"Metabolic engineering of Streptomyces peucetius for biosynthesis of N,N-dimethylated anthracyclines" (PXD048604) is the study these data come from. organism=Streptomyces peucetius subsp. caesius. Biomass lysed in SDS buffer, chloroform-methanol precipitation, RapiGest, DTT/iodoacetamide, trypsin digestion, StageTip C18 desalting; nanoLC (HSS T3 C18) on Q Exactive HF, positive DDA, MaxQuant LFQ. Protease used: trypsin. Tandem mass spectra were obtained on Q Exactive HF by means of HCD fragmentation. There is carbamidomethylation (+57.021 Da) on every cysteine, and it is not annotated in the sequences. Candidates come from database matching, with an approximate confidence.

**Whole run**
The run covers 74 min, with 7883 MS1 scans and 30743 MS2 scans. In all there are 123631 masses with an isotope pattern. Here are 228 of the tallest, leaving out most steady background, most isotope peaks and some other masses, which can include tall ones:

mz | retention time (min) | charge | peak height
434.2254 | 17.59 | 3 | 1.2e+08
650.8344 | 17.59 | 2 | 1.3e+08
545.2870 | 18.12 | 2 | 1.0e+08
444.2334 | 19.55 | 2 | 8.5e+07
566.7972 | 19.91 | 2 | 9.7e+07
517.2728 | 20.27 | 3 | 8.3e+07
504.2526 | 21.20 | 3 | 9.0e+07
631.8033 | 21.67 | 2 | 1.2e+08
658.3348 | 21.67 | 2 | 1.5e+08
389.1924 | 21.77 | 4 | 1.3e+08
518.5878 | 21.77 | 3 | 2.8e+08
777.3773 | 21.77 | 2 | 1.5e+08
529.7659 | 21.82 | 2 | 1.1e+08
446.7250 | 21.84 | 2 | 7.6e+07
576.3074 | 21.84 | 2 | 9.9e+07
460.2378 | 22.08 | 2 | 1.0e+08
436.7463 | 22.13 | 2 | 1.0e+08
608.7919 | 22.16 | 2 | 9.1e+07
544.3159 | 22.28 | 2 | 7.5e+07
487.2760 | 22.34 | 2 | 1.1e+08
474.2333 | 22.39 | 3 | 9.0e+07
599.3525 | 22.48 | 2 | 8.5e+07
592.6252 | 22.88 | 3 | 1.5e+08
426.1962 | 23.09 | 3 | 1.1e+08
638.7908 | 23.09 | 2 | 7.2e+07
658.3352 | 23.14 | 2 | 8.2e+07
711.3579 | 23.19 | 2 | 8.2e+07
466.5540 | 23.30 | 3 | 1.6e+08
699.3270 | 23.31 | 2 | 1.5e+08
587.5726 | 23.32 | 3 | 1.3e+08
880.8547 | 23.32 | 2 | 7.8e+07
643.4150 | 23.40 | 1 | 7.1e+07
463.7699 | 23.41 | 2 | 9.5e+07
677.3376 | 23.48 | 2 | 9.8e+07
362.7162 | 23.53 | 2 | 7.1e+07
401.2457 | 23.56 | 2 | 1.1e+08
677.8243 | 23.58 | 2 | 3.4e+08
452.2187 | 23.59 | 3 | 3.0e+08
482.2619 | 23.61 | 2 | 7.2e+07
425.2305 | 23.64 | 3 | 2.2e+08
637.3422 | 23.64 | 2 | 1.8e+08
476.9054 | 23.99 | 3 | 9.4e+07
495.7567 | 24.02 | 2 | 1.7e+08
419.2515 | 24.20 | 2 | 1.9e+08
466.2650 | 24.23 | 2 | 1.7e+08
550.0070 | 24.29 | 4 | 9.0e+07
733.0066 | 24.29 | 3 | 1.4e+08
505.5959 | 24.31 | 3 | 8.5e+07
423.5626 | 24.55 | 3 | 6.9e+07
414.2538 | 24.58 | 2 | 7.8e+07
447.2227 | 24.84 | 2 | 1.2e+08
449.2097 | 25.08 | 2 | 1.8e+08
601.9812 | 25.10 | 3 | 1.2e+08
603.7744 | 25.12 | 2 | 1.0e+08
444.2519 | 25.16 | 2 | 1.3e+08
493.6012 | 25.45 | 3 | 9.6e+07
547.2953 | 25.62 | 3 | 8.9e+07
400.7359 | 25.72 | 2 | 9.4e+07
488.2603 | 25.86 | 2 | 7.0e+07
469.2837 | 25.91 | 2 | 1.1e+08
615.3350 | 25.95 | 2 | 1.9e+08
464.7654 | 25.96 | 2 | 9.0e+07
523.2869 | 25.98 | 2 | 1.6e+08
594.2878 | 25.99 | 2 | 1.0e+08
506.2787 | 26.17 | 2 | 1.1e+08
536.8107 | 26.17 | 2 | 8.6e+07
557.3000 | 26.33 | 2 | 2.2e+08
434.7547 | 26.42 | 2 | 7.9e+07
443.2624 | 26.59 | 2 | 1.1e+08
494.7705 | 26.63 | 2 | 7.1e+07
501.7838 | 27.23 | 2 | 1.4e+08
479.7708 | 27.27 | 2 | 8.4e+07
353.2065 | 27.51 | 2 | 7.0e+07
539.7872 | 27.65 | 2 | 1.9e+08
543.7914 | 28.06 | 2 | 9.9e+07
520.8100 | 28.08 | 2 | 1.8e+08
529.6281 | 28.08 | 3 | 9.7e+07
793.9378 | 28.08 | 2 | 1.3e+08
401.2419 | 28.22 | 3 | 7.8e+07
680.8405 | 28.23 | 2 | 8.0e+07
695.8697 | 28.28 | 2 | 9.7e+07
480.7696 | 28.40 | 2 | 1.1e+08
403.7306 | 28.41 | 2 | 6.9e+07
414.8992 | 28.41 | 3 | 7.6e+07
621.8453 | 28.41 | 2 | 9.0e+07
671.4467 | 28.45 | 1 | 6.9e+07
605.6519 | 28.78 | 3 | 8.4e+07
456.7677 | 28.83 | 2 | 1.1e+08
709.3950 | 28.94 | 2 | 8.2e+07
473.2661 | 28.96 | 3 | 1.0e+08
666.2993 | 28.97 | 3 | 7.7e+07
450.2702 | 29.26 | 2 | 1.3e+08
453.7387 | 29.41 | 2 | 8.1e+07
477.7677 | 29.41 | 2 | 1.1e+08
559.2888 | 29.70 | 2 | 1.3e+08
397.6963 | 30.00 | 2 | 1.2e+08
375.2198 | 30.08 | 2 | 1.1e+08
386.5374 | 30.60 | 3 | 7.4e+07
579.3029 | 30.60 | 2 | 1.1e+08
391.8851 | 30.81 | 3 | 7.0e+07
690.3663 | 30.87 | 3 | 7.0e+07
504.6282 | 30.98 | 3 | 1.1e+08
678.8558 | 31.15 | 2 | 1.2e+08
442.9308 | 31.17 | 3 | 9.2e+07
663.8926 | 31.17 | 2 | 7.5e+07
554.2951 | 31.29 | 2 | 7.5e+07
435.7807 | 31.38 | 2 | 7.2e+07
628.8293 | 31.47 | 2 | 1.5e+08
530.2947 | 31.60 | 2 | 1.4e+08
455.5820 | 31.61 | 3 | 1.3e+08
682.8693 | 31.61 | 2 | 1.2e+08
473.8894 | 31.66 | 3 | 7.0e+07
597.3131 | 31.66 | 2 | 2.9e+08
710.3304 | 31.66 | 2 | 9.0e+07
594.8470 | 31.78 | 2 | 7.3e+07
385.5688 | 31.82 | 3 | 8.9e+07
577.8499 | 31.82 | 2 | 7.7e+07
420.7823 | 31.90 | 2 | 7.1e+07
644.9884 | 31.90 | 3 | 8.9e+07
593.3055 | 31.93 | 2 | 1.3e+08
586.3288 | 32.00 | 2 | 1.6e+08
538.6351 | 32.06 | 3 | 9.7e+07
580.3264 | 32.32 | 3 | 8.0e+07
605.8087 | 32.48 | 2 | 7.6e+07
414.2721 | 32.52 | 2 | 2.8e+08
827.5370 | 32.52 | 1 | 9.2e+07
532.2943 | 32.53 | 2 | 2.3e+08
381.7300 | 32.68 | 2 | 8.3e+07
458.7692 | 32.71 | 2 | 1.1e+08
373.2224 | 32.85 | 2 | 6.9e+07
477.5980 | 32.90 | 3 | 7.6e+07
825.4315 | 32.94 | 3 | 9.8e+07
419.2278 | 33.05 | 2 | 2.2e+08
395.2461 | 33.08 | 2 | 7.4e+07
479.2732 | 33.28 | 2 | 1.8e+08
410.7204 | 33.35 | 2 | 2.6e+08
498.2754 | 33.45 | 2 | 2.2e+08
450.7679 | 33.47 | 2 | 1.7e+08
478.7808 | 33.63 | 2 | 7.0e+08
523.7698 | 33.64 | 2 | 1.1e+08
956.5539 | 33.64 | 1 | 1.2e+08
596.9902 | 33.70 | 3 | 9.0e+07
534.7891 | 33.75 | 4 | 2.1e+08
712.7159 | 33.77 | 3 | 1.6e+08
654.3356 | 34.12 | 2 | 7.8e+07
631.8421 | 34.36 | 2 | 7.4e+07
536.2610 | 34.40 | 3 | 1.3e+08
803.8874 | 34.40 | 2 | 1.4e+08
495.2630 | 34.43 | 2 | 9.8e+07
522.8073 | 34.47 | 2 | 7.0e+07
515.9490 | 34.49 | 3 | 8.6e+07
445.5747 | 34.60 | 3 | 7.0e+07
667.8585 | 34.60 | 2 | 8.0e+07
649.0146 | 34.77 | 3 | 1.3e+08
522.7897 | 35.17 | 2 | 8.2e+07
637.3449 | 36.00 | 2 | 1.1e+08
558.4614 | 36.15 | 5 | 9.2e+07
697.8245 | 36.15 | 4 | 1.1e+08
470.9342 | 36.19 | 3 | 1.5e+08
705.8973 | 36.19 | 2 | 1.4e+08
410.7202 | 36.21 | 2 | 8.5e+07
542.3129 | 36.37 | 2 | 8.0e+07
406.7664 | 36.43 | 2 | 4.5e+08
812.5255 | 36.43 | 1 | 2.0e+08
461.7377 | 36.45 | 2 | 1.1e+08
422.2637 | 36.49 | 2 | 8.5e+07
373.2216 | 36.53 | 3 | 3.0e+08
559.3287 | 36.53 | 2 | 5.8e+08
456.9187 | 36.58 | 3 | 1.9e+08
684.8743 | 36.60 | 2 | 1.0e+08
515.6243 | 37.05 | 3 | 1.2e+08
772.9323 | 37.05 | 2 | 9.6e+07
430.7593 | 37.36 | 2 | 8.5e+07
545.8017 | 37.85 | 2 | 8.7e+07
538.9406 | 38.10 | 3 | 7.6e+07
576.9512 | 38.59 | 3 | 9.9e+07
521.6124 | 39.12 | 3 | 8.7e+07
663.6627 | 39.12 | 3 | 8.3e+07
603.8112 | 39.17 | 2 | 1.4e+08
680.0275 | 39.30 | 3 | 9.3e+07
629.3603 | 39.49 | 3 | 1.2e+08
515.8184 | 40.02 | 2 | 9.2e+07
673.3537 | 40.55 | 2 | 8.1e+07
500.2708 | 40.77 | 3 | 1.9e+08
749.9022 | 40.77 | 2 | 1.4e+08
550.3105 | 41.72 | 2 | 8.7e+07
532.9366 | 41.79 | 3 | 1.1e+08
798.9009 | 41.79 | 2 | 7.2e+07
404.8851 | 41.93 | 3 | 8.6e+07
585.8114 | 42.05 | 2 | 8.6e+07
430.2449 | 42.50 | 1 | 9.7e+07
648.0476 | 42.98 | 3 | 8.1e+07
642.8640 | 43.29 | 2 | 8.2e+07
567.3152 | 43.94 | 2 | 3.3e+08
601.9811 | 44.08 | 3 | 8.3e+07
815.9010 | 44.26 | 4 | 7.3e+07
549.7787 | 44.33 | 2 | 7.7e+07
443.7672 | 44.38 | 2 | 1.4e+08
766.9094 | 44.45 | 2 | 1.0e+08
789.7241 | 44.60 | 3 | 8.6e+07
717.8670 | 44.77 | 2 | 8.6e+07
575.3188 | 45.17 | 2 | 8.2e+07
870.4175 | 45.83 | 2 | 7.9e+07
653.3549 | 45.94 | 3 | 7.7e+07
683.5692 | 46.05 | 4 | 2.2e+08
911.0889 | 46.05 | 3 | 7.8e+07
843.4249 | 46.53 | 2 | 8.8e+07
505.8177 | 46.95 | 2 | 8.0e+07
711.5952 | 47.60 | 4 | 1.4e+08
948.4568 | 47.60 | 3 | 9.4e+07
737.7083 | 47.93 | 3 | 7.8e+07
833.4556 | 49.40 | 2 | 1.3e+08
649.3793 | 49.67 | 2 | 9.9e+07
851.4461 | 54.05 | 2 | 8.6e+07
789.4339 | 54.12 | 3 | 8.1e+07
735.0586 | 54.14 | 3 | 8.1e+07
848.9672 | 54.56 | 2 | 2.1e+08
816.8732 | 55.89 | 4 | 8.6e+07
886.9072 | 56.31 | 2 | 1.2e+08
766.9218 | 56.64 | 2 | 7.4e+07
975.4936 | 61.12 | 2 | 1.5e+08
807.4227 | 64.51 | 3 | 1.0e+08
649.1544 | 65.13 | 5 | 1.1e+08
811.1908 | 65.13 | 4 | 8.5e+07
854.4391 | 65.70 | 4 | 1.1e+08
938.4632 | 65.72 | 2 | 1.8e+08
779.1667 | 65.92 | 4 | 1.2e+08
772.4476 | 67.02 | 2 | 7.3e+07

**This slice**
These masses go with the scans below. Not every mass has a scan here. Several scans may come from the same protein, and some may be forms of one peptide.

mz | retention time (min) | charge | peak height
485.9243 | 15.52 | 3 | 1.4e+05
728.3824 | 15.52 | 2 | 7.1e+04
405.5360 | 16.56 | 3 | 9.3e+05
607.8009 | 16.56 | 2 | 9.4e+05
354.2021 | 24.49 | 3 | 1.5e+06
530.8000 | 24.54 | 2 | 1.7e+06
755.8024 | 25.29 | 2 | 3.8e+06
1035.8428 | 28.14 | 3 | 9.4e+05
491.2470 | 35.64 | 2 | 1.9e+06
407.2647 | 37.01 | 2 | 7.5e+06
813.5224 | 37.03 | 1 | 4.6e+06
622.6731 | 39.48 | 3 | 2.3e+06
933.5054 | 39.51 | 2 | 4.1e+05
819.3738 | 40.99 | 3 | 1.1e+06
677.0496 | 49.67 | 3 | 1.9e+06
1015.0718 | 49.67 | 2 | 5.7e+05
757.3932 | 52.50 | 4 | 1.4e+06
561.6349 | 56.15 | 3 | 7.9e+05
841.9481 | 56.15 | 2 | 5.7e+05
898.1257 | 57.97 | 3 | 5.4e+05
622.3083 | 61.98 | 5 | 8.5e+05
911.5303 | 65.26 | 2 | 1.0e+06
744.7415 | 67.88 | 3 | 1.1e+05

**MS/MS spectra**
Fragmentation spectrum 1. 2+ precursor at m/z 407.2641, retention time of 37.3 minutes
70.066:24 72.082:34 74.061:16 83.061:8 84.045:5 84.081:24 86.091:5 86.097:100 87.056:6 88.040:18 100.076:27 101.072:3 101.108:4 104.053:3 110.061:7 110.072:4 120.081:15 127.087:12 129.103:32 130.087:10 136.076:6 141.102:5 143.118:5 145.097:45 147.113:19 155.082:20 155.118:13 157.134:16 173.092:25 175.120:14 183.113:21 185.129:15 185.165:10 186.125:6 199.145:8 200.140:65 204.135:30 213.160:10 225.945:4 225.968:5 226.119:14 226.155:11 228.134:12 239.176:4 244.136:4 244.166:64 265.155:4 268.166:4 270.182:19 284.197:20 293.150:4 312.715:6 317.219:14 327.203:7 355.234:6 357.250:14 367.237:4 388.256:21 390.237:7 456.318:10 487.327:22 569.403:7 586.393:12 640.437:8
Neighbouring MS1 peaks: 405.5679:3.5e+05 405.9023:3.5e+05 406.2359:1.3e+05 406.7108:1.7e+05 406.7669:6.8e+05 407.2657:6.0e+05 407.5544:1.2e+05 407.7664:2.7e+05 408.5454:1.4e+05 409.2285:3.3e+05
Match: NLVVAIGK
Reliability: 90%
Ions assigned:
  86.097 imm L/I
  200.140 a2
  244.166 y5^2
  72.082 imm V
  129.103 y1-H2O
  204.135 y2
  84.081 imm K-NH3
  487.327 y5
  388.256 y4
  284.197 internal VAI
  147.113 y1
  270.182 internal VVA
  157.134 internal AI-CO
  185.129 internal AI
  317.219 y3
  586.393 y6
  228.134 b2
  185.165 internal LV-CO
  213.160 internal LV
  130.087 y1-NH3
  199.145 internal VV
  327.203 b3
  186.125 y2-H2O
  87.056 a1
  101.108 imm K
Probable second peptide in the scan: ATALVLPK (2+, m/z 406.77): b2 173.092, y3 357.250, y4 456.318, y5 569.403, y6 640.437

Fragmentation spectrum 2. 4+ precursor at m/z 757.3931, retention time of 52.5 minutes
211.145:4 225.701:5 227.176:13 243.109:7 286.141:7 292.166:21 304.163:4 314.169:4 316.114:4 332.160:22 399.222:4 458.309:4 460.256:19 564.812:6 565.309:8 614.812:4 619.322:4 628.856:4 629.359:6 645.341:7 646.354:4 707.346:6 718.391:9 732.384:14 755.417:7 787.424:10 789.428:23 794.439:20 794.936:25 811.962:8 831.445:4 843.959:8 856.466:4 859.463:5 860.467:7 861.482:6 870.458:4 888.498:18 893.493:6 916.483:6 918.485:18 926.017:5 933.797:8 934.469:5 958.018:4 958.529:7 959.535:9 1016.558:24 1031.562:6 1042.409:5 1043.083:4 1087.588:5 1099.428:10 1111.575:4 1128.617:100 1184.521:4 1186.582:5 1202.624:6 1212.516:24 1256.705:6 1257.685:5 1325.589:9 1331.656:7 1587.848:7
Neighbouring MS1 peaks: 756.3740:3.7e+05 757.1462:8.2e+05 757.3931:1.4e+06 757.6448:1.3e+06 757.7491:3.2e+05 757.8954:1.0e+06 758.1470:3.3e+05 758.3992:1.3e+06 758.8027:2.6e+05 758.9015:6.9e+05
Match: LIGDLMEHCAQGIPAYKPLSVSGYHIR at M+1
Reliability: 90%
Protein: Methylmalonyl-CoA mutase family protein (OGH68_25270, A0ABY6IBS6)
Ions assigned:
  1128.617 y10
  794.936 y14^2 iso1
  332.160 internal PAY
  794.439 y14^2
  460.256 internal PAYK
  918.485 y8
  732.384 y6
  227.176 b2
  1325.589 b12
  565.309 y10^2 iso1
  933.797 y25^3
  645.341 y5
  1587.848 y14
  286.141 internal IGD
  1031.562 y9
  1256.705 y11
  564.812 y10^2
  629.359 y17^3
  1111.575 y10-NH3
  399.222 b4
  628.856 y11^2
  831.445 y7

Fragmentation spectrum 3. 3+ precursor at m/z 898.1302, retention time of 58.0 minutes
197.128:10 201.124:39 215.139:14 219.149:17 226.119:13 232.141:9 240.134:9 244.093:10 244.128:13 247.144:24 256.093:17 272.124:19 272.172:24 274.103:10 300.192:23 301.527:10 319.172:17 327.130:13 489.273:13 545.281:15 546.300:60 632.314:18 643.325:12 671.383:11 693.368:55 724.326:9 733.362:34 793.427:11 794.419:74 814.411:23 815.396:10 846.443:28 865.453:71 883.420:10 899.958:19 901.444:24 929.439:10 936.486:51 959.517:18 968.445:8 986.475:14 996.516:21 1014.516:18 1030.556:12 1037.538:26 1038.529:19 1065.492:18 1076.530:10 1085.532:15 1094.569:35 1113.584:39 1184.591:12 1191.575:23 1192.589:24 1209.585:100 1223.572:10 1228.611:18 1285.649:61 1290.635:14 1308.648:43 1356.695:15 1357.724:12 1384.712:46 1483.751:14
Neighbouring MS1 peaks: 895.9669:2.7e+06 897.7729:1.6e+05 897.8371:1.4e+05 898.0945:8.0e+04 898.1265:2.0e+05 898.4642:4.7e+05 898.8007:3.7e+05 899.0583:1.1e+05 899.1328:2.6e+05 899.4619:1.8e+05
Match: SLVYVDHSLVDGVVN(deam)GTAATFGGLSGR
Reliability: 90%
Protein: NADH-quinone oxidoreductase subunit L (nuoL, A0ABY6ICP7)
Ions assigned:
  1209.585 y13
  794.419 y8
  865.453 y9
  1285.649 b12
  546.300 y6
  693.368 y7
  936.486 y10
  1384.712 b13
  1308.648 y14
  1113.584 b10
  201.124 b2
  1094.569 y12
  1037.538 y11
  1192.589 y13-H2O iso1
  901.444 b8
  300.192 b3
  1191.575 y13-H2O
  814.411 b7
  996.516 b9-H2O
  272.124 internal VDG
  1228.611 b11
  1014.516 b9
  256.093 internal N(deam)GT-H2O
  319.172 y3
  1290.635 y14-H2O
  244.128 internal TAA
  489.273 y5
  226.119 internal TAA-H2O
  643.325 b12^2
  274.103 internal N(deam)GT
  232.141 y2

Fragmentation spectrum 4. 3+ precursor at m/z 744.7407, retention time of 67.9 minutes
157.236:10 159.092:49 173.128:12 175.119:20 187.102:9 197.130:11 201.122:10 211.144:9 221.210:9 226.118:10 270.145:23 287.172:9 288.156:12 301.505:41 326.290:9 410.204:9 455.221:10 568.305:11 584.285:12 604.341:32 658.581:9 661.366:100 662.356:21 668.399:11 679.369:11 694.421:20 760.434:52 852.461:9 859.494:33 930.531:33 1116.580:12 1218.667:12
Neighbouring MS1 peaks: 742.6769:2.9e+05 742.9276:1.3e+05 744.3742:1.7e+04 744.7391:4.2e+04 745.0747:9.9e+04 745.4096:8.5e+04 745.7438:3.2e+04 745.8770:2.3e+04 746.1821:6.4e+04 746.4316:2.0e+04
Match: SSLASAALTAAATWAVVGGTTLGR
Reliability: 90%
Ions assigned:
  661.366 y7
  760.434 y8
  159.092 imm W
  859.494 y9
  930.531 y10
  604.341 y6
  270.145 b3-H2O
  175.119 y1
  1116.580 b13
  173.128 internal SL-CO
  288.156 b3
  201.122 internal SL

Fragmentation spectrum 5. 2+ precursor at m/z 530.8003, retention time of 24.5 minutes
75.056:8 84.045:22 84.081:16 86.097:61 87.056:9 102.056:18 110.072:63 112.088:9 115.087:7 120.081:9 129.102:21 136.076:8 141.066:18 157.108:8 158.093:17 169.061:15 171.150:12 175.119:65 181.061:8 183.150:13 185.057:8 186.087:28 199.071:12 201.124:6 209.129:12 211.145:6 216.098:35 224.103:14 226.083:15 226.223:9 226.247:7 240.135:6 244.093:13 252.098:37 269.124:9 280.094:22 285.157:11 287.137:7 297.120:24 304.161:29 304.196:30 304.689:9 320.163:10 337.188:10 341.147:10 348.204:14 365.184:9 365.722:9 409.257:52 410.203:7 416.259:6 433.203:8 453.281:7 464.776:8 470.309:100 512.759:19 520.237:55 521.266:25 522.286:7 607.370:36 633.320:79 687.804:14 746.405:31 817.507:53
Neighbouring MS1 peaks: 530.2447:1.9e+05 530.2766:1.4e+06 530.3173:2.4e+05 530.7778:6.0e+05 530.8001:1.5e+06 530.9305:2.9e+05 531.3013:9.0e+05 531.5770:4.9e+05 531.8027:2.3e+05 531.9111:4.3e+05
Match: NEPLHPVVR
Reliability: 99%
Ions assigned:
  470.309 y4
  175.119 y1
  110.072 imm H
  86.097 imm L/I
  817.507 y7
  409.257 y7^2
  607.370 y5
  216.098 a2
  84.045 imm E-H2O
  102.056 imm E
  158.093 y1-NH3
  226.083 b2-H2O
  348.204 internal PLH
  244.093 b2
  183.150 internal PL-CO
  341.147 b3
  112.088 imm R-NH3
  87.056 a1
  464.776 y8-H2O^2
  157.108 y1-H2O
  522.286 prec-NH3^2
  453.281 y4-NH3
  211.145 internal PL

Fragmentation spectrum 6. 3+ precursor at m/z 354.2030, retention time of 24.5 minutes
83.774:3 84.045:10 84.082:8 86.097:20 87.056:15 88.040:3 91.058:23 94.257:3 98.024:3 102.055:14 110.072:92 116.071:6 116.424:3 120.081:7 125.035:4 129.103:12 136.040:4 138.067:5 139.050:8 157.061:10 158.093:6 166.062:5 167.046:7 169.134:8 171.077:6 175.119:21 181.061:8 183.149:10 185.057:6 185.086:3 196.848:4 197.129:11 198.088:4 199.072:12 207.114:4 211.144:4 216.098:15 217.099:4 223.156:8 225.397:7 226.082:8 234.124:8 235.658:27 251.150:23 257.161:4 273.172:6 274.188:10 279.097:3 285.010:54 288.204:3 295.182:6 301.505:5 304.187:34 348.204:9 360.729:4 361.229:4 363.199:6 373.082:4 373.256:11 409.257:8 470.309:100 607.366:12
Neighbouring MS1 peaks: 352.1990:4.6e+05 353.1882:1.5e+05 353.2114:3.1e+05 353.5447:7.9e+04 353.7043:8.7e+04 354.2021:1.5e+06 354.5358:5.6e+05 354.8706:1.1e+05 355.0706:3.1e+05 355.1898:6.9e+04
Same neutral mass as scan 5, in a different charge state and at about the same time. Recurring here: that scan's y1, y4, y5 and y7^2.
Match: NEPLHPVVR
Reliability: 99%
Ions assigned:
  470.309 y4
  110.072 imm H
  304.187 y5^2
  235.658 y4^2
  251.150 internal LH
  175.119 y1
  86.097 imm L/I
  216.098 a2
  87.056 a1
  102.055 imm E
  607.366 y5
  373.256 y3
  197.129 internal PV
  274.188 y2
  84.045 imm E-H2O
  183.149 internal PL-CO
  348.204 internal PLH
  169.134 internal PV-CO
  223.156 internal LH-CO
  409.257 y7^2
  226.082 b2-H2O
  273.172 y7^3
  158.093 y1-NH3
  257.161 y2-NH3
  217.099 a2 iso1
  360.729 y6^2
  211.144 internal PL

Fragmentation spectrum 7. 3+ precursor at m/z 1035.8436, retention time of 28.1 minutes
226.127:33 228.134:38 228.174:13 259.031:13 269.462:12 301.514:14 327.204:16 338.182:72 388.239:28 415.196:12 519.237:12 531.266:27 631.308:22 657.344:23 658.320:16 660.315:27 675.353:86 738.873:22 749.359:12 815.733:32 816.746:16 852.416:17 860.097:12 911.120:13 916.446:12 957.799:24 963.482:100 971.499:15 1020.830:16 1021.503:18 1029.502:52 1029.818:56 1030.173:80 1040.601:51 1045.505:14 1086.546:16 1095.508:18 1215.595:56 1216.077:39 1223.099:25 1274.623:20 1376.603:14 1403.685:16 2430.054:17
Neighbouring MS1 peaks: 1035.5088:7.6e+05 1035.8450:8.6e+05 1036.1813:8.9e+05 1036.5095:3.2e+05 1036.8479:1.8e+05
Match: YYLHTAPEDLADRDPVDIFGAALSHYR
Reliability: 60%
Ions assigned:
  675.353 y5
  1030.173 prec-NH3^3
  338.182 y2
  1029.818 prec-H2O^3
  1216.077 b22^2
  660.315 b5-H2O
  657.344 y5-H2O
  1274.623 b11
  1021.503 y9
  658.320 y5-NH3
  916.446 y16^2
  749.359 b6

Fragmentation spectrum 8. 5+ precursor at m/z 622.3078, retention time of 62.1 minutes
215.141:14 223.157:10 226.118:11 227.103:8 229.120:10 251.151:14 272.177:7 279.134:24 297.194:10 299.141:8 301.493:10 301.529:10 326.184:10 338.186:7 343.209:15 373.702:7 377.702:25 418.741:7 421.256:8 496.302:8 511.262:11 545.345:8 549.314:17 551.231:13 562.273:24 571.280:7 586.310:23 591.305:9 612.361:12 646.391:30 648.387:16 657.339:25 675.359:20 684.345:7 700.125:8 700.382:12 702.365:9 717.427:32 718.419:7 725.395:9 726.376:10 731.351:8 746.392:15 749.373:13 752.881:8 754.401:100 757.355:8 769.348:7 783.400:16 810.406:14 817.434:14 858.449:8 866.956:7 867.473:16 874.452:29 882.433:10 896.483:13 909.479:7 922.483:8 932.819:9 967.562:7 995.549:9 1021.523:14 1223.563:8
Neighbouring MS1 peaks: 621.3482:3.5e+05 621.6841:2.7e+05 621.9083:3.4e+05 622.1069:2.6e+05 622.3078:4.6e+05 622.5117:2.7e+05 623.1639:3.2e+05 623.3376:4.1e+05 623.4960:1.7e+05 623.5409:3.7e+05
Match: YYLHTAPEDLADRDPVDIFGAALSHYR at M+2
Reliability: 90%
Ions assigned:
  874.452 y8
  657.339 y5-H2O
  562.273 y4
  675.359 y5
  746.392 y6
  1021.523 y9
  817.434 y7
  749.373 b6
  511.262 y9^2
  731.351 b6-H2O
  299.141 a2
  338.186 y2
  373.702 y6^2

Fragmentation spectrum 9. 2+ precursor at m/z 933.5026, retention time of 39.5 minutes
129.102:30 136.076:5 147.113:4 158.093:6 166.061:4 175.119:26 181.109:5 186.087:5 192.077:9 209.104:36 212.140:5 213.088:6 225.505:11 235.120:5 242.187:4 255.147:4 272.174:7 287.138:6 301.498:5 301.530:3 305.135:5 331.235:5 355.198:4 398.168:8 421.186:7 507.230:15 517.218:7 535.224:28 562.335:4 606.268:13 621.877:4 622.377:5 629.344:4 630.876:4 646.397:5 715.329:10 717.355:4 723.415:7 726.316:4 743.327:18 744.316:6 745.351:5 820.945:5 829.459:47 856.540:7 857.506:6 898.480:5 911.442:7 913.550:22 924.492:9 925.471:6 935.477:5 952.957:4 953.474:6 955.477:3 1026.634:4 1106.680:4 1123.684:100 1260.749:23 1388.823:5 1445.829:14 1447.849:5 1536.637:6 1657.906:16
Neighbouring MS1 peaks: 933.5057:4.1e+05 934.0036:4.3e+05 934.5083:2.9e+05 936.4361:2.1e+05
Match: AHPDGQHPIGPITSGILR
Reliability: 99%
Protein: Methylmalonyl-CoA mutase family protein (OGH68_25270, A0ABY6IBS6)
Ions assigned:
  1123.684 y11
  829.459 y16^2
  209.104 b2
  175.119 y1
  1260.749 y12
  913.550 y9
  743.327 b7
  1657.906 y16
  1445.829 y14
  606.268 b6
  715.329 a7
  924.492 prec-H2O^2
  398.168 internal PDGQ
  856.540 y8
  723.415 y14^2
  421.186 b4
  925.471 a9
  213.088 internal PD
  953.474 b9
  158.093 y1-NH3
  622.377 y12-H2O^2 iso1
  646.397 y6
  186.087 internal GQ
  235.120 internal HP
  181.109 a2
  1388.823 y13
  820.945 y16-NH3^2
  1026.634 y10
  621.877 y12-H2O^2
  630.876 y12^2

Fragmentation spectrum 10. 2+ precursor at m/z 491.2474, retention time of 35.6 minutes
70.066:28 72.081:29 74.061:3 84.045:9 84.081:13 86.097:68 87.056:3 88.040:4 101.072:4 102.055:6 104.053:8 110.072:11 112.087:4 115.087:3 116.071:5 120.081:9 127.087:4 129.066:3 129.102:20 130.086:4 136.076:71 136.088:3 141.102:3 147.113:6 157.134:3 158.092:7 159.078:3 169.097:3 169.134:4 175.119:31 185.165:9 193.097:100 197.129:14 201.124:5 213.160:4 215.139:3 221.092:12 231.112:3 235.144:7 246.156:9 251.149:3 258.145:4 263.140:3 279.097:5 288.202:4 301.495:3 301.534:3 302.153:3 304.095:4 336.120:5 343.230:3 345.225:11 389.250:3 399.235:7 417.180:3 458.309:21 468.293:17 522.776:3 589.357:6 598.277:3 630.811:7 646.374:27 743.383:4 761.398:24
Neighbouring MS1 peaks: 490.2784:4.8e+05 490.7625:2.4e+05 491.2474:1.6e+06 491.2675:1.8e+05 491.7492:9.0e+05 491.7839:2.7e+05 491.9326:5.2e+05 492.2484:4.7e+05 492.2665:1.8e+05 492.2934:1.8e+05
Match: GYDGMLVAR
Reliability: 99%
Ions assigned:
  193.097 a2
  136.076 imm Y
  86.097 imm L/I
  175.119 y1
  72.081 imm V
  646.374 y6
  761.398 y7
  458.309 y4
  221.092 b2
  345.225 y3
  246.156 y2
  185.165 internal LV-CO
  104.053 imm M
  158.092 y1-NH3
  279.097 internal YD
  336.120 b3
  112.087 imm R-NH3
  88.040 imm D
  743.383 y7-H2O
  304.095 internal DGM
  213.160 internal LV
  417.180 internal DGML
  302.153 internal GML

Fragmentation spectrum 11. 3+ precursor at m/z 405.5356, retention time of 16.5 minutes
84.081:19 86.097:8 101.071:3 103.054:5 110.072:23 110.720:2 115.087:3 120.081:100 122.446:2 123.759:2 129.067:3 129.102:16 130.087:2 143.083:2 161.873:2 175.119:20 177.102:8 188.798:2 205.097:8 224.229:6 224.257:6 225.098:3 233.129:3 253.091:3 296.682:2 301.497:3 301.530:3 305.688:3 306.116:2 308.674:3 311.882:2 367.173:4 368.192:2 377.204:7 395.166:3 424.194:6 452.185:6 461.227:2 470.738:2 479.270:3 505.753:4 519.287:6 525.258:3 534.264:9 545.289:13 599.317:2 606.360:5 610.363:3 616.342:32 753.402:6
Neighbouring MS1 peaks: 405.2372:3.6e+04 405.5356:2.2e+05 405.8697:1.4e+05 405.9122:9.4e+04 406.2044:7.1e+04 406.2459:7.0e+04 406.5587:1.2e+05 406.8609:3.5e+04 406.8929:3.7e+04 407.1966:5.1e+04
Match: FGAADHPDTKR
Reliability: 99%
Ions assigned:
  120.081 imm F
  616.342 y5
  110.072 imm H
  175.119 y1
  84.081 imm K-NH3
  534.264 y10^2
  205.097 b2
  177.102 a2
  377.204 y6^2
  519.287 y4
  753.402 y6
  505.753 y9^2
  308.674 y5^2
  101.071 internal GA-CO
  253.091 internal DH
  225.098 internal DH-CO
  129.067 internal GA
  115.087 internal AA-CO
  525.258 y10-H2O^2
  395.166 internal AADH
  599.317 y5-NH3
  461.227 y8-H2O^2
  143.083 internal AA

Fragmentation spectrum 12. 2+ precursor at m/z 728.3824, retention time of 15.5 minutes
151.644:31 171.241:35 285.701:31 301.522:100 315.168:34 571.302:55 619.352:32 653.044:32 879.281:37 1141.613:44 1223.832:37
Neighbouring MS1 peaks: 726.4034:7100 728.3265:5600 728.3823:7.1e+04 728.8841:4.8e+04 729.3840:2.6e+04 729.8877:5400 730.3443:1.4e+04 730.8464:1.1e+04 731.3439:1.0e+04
Match: KGEPVSDKPNAGTR
Reliability: 60%
Ions assigned:
  571.302 y11^2
  1141.613 y11
  315.168 b3

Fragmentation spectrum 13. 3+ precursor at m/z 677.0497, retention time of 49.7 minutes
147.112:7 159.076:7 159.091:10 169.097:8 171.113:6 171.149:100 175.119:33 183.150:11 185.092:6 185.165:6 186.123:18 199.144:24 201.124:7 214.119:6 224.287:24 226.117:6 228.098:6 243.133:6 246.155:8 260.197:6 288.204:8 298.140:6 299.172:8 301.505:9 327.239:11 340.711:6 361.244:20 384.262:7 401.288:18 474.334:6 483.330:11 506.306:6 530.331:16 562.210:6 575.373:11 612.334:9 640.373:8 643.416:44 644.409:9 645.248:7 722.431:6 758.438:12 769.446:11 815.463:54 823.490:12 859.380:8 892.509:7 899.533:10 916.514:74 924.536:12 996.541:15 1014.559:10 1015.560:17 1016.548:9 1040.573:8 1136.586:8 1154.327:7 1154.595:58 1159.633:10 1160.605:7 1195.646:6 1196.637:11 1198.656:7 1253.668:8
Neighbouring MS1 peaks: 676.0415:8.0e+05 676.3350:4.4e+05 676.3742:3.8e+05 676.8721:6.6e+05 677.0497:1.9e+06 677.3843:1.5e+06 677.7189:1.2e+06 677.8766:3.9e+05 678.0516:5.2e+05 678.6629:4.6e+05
Match: KVVGVNTATGSVTGDLEILR
Reliability: 99%
Protein: Methylmalonyl-CoA mutase family protein (OGH68_25270, A0ABY6IBS6)
Ions assigned:
  916.514 y8
  815.463 y7
  643.416 y5
  175.119 y1
  401.288 y3
  530.331 y4
  996.541 b11-H2O
  758.438 y6
  327.239 b3
  483.330 b5
  1014.559 b11
  1159.633 y11
  288.204 y2
  384.262 b4
  340.711 b7-H2O^2
Probable second peptide in the scan: VVDDTTFTITLK (2+, m/z 676.87): y1 147.112, b2 199.144, y2 260.197, y3 361.244, y5 575.373, y7 823.490, y8 924.536, y10 1154.595, y11 1253.668

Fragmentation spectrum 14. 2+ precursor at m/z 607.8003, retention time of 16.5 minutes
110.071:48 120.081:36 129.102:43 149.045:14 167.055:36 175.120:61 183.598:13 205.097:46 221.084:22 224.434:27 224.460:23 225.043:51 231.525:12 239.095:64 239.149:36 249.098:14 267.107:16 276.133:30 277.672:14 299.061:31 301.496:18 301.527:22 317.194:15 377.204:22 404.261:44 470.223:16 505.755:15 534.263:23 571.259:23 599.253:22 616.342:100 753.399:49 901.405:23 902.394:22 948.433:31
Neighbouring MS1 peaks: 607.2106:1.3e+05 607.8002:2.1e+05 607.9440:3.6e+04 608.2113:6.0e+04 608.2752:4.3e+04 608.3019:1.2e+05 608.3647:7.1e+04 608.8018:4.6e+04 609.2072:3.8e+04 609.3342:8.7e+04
The same neutral mass as scan 11, at another charge and at about the same time. The peaks in common include scan 11's b2, y1, y5, y6, y6^2, y9^2 and y10^2.
Match: FGAADHPDTKR
Reliability: 99%
Ions assigned:
  616.342 y5
  175.120 y1
  753.399 y6
  110.071 imm H
  205.097 b2
  404.261 y3
  120.081 imm F
  276.133 b3
  534.263 y10^2
  571.259 a6
  599.253 b6
  377.204 y6^2
  505.755 y9^2

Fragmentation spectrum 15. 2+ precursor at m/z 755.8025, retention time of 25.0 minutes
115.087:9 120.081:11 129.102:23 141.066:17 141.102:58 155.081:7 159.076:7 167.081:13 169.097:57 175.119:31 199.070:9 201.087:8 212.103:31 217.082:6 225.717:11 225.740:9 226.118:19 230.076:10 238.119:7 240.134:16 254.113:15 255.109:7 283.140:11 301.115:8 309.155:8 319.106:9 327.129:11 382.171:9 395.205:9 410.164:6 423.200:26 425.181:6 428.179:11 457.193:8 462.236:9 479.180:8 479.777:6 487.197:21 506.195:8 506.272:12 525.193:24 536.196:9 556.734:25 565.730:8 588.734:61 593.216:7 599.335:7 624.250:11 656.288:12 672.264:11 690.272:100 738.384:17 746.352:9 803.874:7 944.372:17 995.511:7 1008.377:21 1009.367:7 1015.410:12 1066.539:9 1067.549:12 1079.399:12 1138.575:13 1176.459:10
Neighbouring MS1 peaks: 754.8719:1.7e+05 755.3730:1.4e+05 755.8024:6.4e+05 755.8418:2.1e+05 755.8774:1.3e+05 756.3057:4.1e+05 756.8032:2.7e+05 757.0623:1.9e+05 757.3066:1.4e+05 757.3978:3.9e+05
Match: not identified

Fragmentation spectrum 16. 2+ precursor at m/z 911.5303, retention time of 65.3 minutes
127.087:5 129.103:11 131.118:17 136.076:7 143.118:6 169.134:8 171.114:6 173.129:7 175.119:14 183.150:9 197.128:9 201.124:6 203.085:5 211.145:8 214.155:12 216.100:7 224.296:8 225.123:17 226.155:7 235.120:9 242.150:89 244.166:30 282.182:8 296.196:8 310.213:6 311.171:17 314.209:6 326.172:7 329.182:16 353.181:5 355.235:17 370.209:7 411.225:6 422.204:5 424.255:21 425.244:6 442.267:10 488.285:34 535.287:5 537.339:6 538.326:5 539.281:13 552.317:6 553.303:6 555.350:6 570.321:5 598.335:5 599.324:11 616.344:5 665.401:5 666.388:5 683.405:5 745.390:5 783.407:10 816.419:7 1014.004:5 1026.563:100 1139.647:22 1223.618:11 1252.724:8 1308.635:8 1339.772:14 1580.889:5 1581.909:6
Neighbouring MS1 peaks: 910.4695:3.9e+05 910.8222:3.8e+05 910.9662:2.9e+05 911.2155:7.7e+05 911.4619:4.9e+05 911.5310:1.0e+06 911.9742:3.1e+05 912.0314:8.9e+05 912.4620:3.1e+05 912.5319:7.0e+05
Match: LQIQSLIPLAEQPFPK
Reliability: 99%
Ions assigned:
  1026.563 y9
  242.150 b2
  488.285 y4
  244.166 y2
  1139.647 y10
  225.123 b2-NH3
  355.235 b3
  311.171 internal IQS-H2O
  329.182 internal IQS
  1339.772 y12
  539.281 internal PLAEQ
  214.155 a2
  129.103 y1-H2O
  599.324 y5-NH3
  442.267 internal IQSL
  183.150 internal IP-CO
  211.145 internal IP
  1252.724 y11
  296.196 internal SLI-H2O
  282.182 internal PLA
  226.155 y2-H2O
  216.100 internal QS
  173.129 internal SL-CO
  816.419 y7
  370.209 internal QIQ
  314.209 internal SLI
  411.225 internal PLAE
  201.124 internal SL
  552.317 b5-H2O
  553.303 b5-NH3
  683.405 b6
  616.344 y5
  1580.889 y14
  665.401 b6-H2O
  745.390 y6
  570.321 b5
  666.388 b6-NH3

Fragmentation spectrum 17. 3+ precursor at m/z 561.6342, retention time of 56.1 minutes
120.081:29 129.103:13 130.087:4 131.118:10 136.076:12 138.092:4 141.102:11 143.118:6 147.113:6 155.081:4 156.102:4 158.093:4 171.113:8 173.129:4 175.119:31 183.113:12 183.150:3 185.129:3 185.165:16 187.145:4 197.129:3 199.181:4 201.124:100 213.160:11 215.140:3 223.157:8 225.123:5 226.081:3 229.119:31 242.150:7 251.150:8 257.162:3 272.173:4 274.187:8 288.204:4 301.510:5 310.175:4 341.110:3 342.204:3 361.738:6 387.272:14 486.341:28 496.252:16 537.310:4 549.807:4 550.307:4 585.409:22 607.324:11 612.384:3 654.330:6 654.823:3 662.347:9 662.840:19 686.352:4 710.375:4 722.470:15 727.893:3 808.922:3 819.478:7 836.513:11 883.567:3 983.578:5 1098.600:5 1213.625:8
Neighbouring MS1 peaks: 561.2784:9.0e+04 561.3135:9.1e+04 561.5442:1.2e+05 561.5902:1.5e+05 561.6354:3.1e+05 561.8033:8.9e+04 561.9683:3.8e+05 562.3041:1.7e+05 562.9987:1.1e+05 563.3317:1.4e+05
Match: DLLQDDFNHVVLVR
Reliability: 99%
Protein: NADH-quinone oxidoreductase subunit L (nuoL, A0ABY6ICP7)
Ions assigned:
  201.124 a2
  175.119 y1
  229.119 b2
  120.081 imm F
  486.341 y4
  585.409 y5
  662.840 y11-NH3^2
  185.165 internal VL-CO
  722.470 y6
  387.272 y3
  836.513 y7
  607.324 y10^2
  213.160 internal VL
  662.347 y11-H2O^2
  274.187 y2
  1213.625 y10
  819.478 y7-NH3
  242.150 internal LQ
  361.738 y6^2
  983.578 y8
  1098.600 y9
  550.307 y9^2 iso1
  158.093 y1-NH3
  549.807 y9^2
  727.893 y12^2
  257.162 y2-NH3
  342.204 b3

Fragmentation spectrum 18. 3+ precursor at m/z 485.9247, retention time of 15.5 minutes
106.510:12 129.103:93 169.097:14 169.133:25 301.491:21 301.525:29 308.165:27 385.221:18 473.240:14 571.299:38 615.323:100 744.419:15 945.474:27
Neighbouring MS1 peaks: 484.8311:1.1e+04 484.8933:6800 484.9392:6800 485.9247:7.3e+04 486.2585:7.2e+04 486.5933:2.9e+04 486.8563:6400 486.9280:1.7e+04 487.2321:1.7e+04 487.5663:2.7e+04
Match: KGEPVSDKPNAGTR
Reliability: 60%
Ions assigned:
  615.323 y6
  571.299 y11^2
  945.474 y9
  308.165 y6^2
  169.097 b2-NH3
  473.240 y9^2

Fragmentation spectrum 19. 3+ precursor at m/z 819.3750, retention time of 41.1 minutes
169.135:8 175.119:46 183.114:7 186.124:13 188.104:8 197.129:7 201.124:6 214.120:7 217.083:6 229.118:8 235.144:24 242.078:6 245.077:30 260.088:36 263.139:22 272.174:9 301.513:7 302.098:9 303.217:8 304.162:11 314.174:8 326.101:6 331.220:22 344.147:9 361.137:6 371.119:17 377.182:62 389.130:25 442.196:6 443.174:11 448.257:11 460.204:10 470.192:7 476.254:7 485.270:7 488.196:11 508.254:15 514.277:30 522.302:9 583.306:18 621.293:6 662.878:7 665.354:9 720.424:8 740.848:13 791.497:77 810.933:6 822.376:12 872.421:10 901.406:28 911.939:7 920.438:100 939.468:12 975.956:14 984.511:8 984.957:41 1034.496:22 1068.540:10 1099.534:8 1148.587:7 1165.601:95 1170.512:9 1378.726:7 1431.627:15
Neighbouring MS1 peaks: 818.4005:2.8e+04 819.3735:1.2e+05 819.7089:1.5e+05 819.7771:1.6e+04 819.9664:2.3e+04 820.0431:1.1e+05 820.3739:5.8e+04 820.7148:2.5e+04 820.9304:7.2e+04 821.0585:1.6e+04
Match: SGDEVEPVYGPRPGDTYEGFER
Reliability: 99%
Protein: Methylmalonyl-CoA mutase family protein (OGH68_25270, A0ABY6IBS6)
Ions assigned:
  920.438 y16^2
  175.119 y1
  984.957 y17^2
  260.088 b3
  901.406 y7
  389.130 b4
  1034.496 y18^2
  371.119 b4-H2O
  508.254 y4
  975.956 y17-H2O^2
  740.848 y13^2
  822.376 y14^2
  488.196 b5
  304.162 y2
  460.204 a5
  302.098 internal GDE
  1170.512 y10
  344.147 internal DEV
  470.192 b5-H2O
  242.078 b3-H2O
  361.137 a4

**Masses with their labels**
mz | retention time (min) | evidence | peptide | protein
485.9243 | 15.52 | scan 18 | KGEPVSDKPNAGTR (uncertain) | -
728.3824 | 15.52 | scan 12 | KGEPVSDKPNAGTR (uncertain) | -
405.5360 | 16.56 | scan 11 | FGAADHPDTKR | -
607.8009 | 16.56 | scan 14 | FGAADHPDTKR | -
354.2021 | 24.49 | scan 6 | NEPLHPVVR | -
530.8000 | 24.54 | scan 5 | NEPLHPVVR | -
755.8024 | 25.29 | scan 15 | no label | -
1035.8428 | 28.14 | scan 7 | YYLHTAPEDLADRDPVDIFGAALSHYR (uncertain) | -
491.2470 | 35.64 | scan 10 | GYDGMLVAR | -
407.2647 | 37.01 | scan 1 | NLVVAIGK | -
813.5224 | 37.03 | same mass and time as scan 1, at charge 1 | NLVVAIGK | -
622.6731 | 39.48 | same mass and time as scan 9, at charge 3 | AHPDGQHPIGPITSGILR | Methylmalonyl-CoA mutase family protein (A0ABY6IBS6)
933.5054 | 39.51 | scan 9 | AHPDGQHPIGPITSGILR | Methylmalonyl-CoA mutase family protein (A0ABY6IBS6)
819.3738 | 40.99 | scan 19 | SGDEVEPVYGPRPGDTYEGFER | Methylmalonyl-CoA mutase family protein (A0ABY6IBS6)
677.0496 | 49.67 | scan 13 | KVVGVNTATGSVTGDLEILR | Methylmalonyl-CoA mutase family protein (A0ABY6IBS6)
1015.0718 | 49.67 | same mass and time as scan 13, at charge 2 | KVVGVNTATGSVTGDLEILR | Methylmalonyl-CoA mutase family protein (A0ABY6IBS6)
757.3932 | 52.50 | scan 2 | LIGDLMEHCAQGIPAYKPLSVSGYHIR at M+1 | Methylmalonyl-CoA mutase family protein (A0ABY6IBS6)
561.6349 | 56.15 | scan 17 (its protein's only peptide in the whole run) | DLLQDDFNHVVLVR | nuoL (rests on one peptide)
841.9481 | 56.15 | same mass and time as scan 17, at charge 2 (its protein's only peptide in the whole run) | DLLQDDFNHVVLVR | nuoL (rests on one peptide)
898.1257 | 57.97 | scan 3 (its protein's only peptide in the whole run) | SLVYVDHSLVDGVVN(deam)GTAATFGGLSGR | nuoL (rests on one peptide)
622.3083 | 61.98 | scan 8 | YYLHTAPEDLADRDPVDIFGAALSHYR at M+2 | -
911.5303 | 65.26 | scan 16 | LQIQSLIPLAEQPFPK | -
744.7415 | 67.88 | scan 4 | SSLASAALTAAATWAVVGGTTLGR | -

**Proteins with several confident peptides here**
- Scans 2, 9, 13 and 19: 4 peptides of Methylmalonyl-CoA mutase family protein (OGH68_25270, A0ABY6IBS6). These scans cover residues 31-52, 211-237, 426-443 and 471-490 of its 566 residues.
- Scans 3 and 17: 2 peptides of NADH-quinone oxidoreductase subunit L (nuoL, A0ABY6ICP7). These scans cover residues 567-580 and 588-614 of its 647 residues.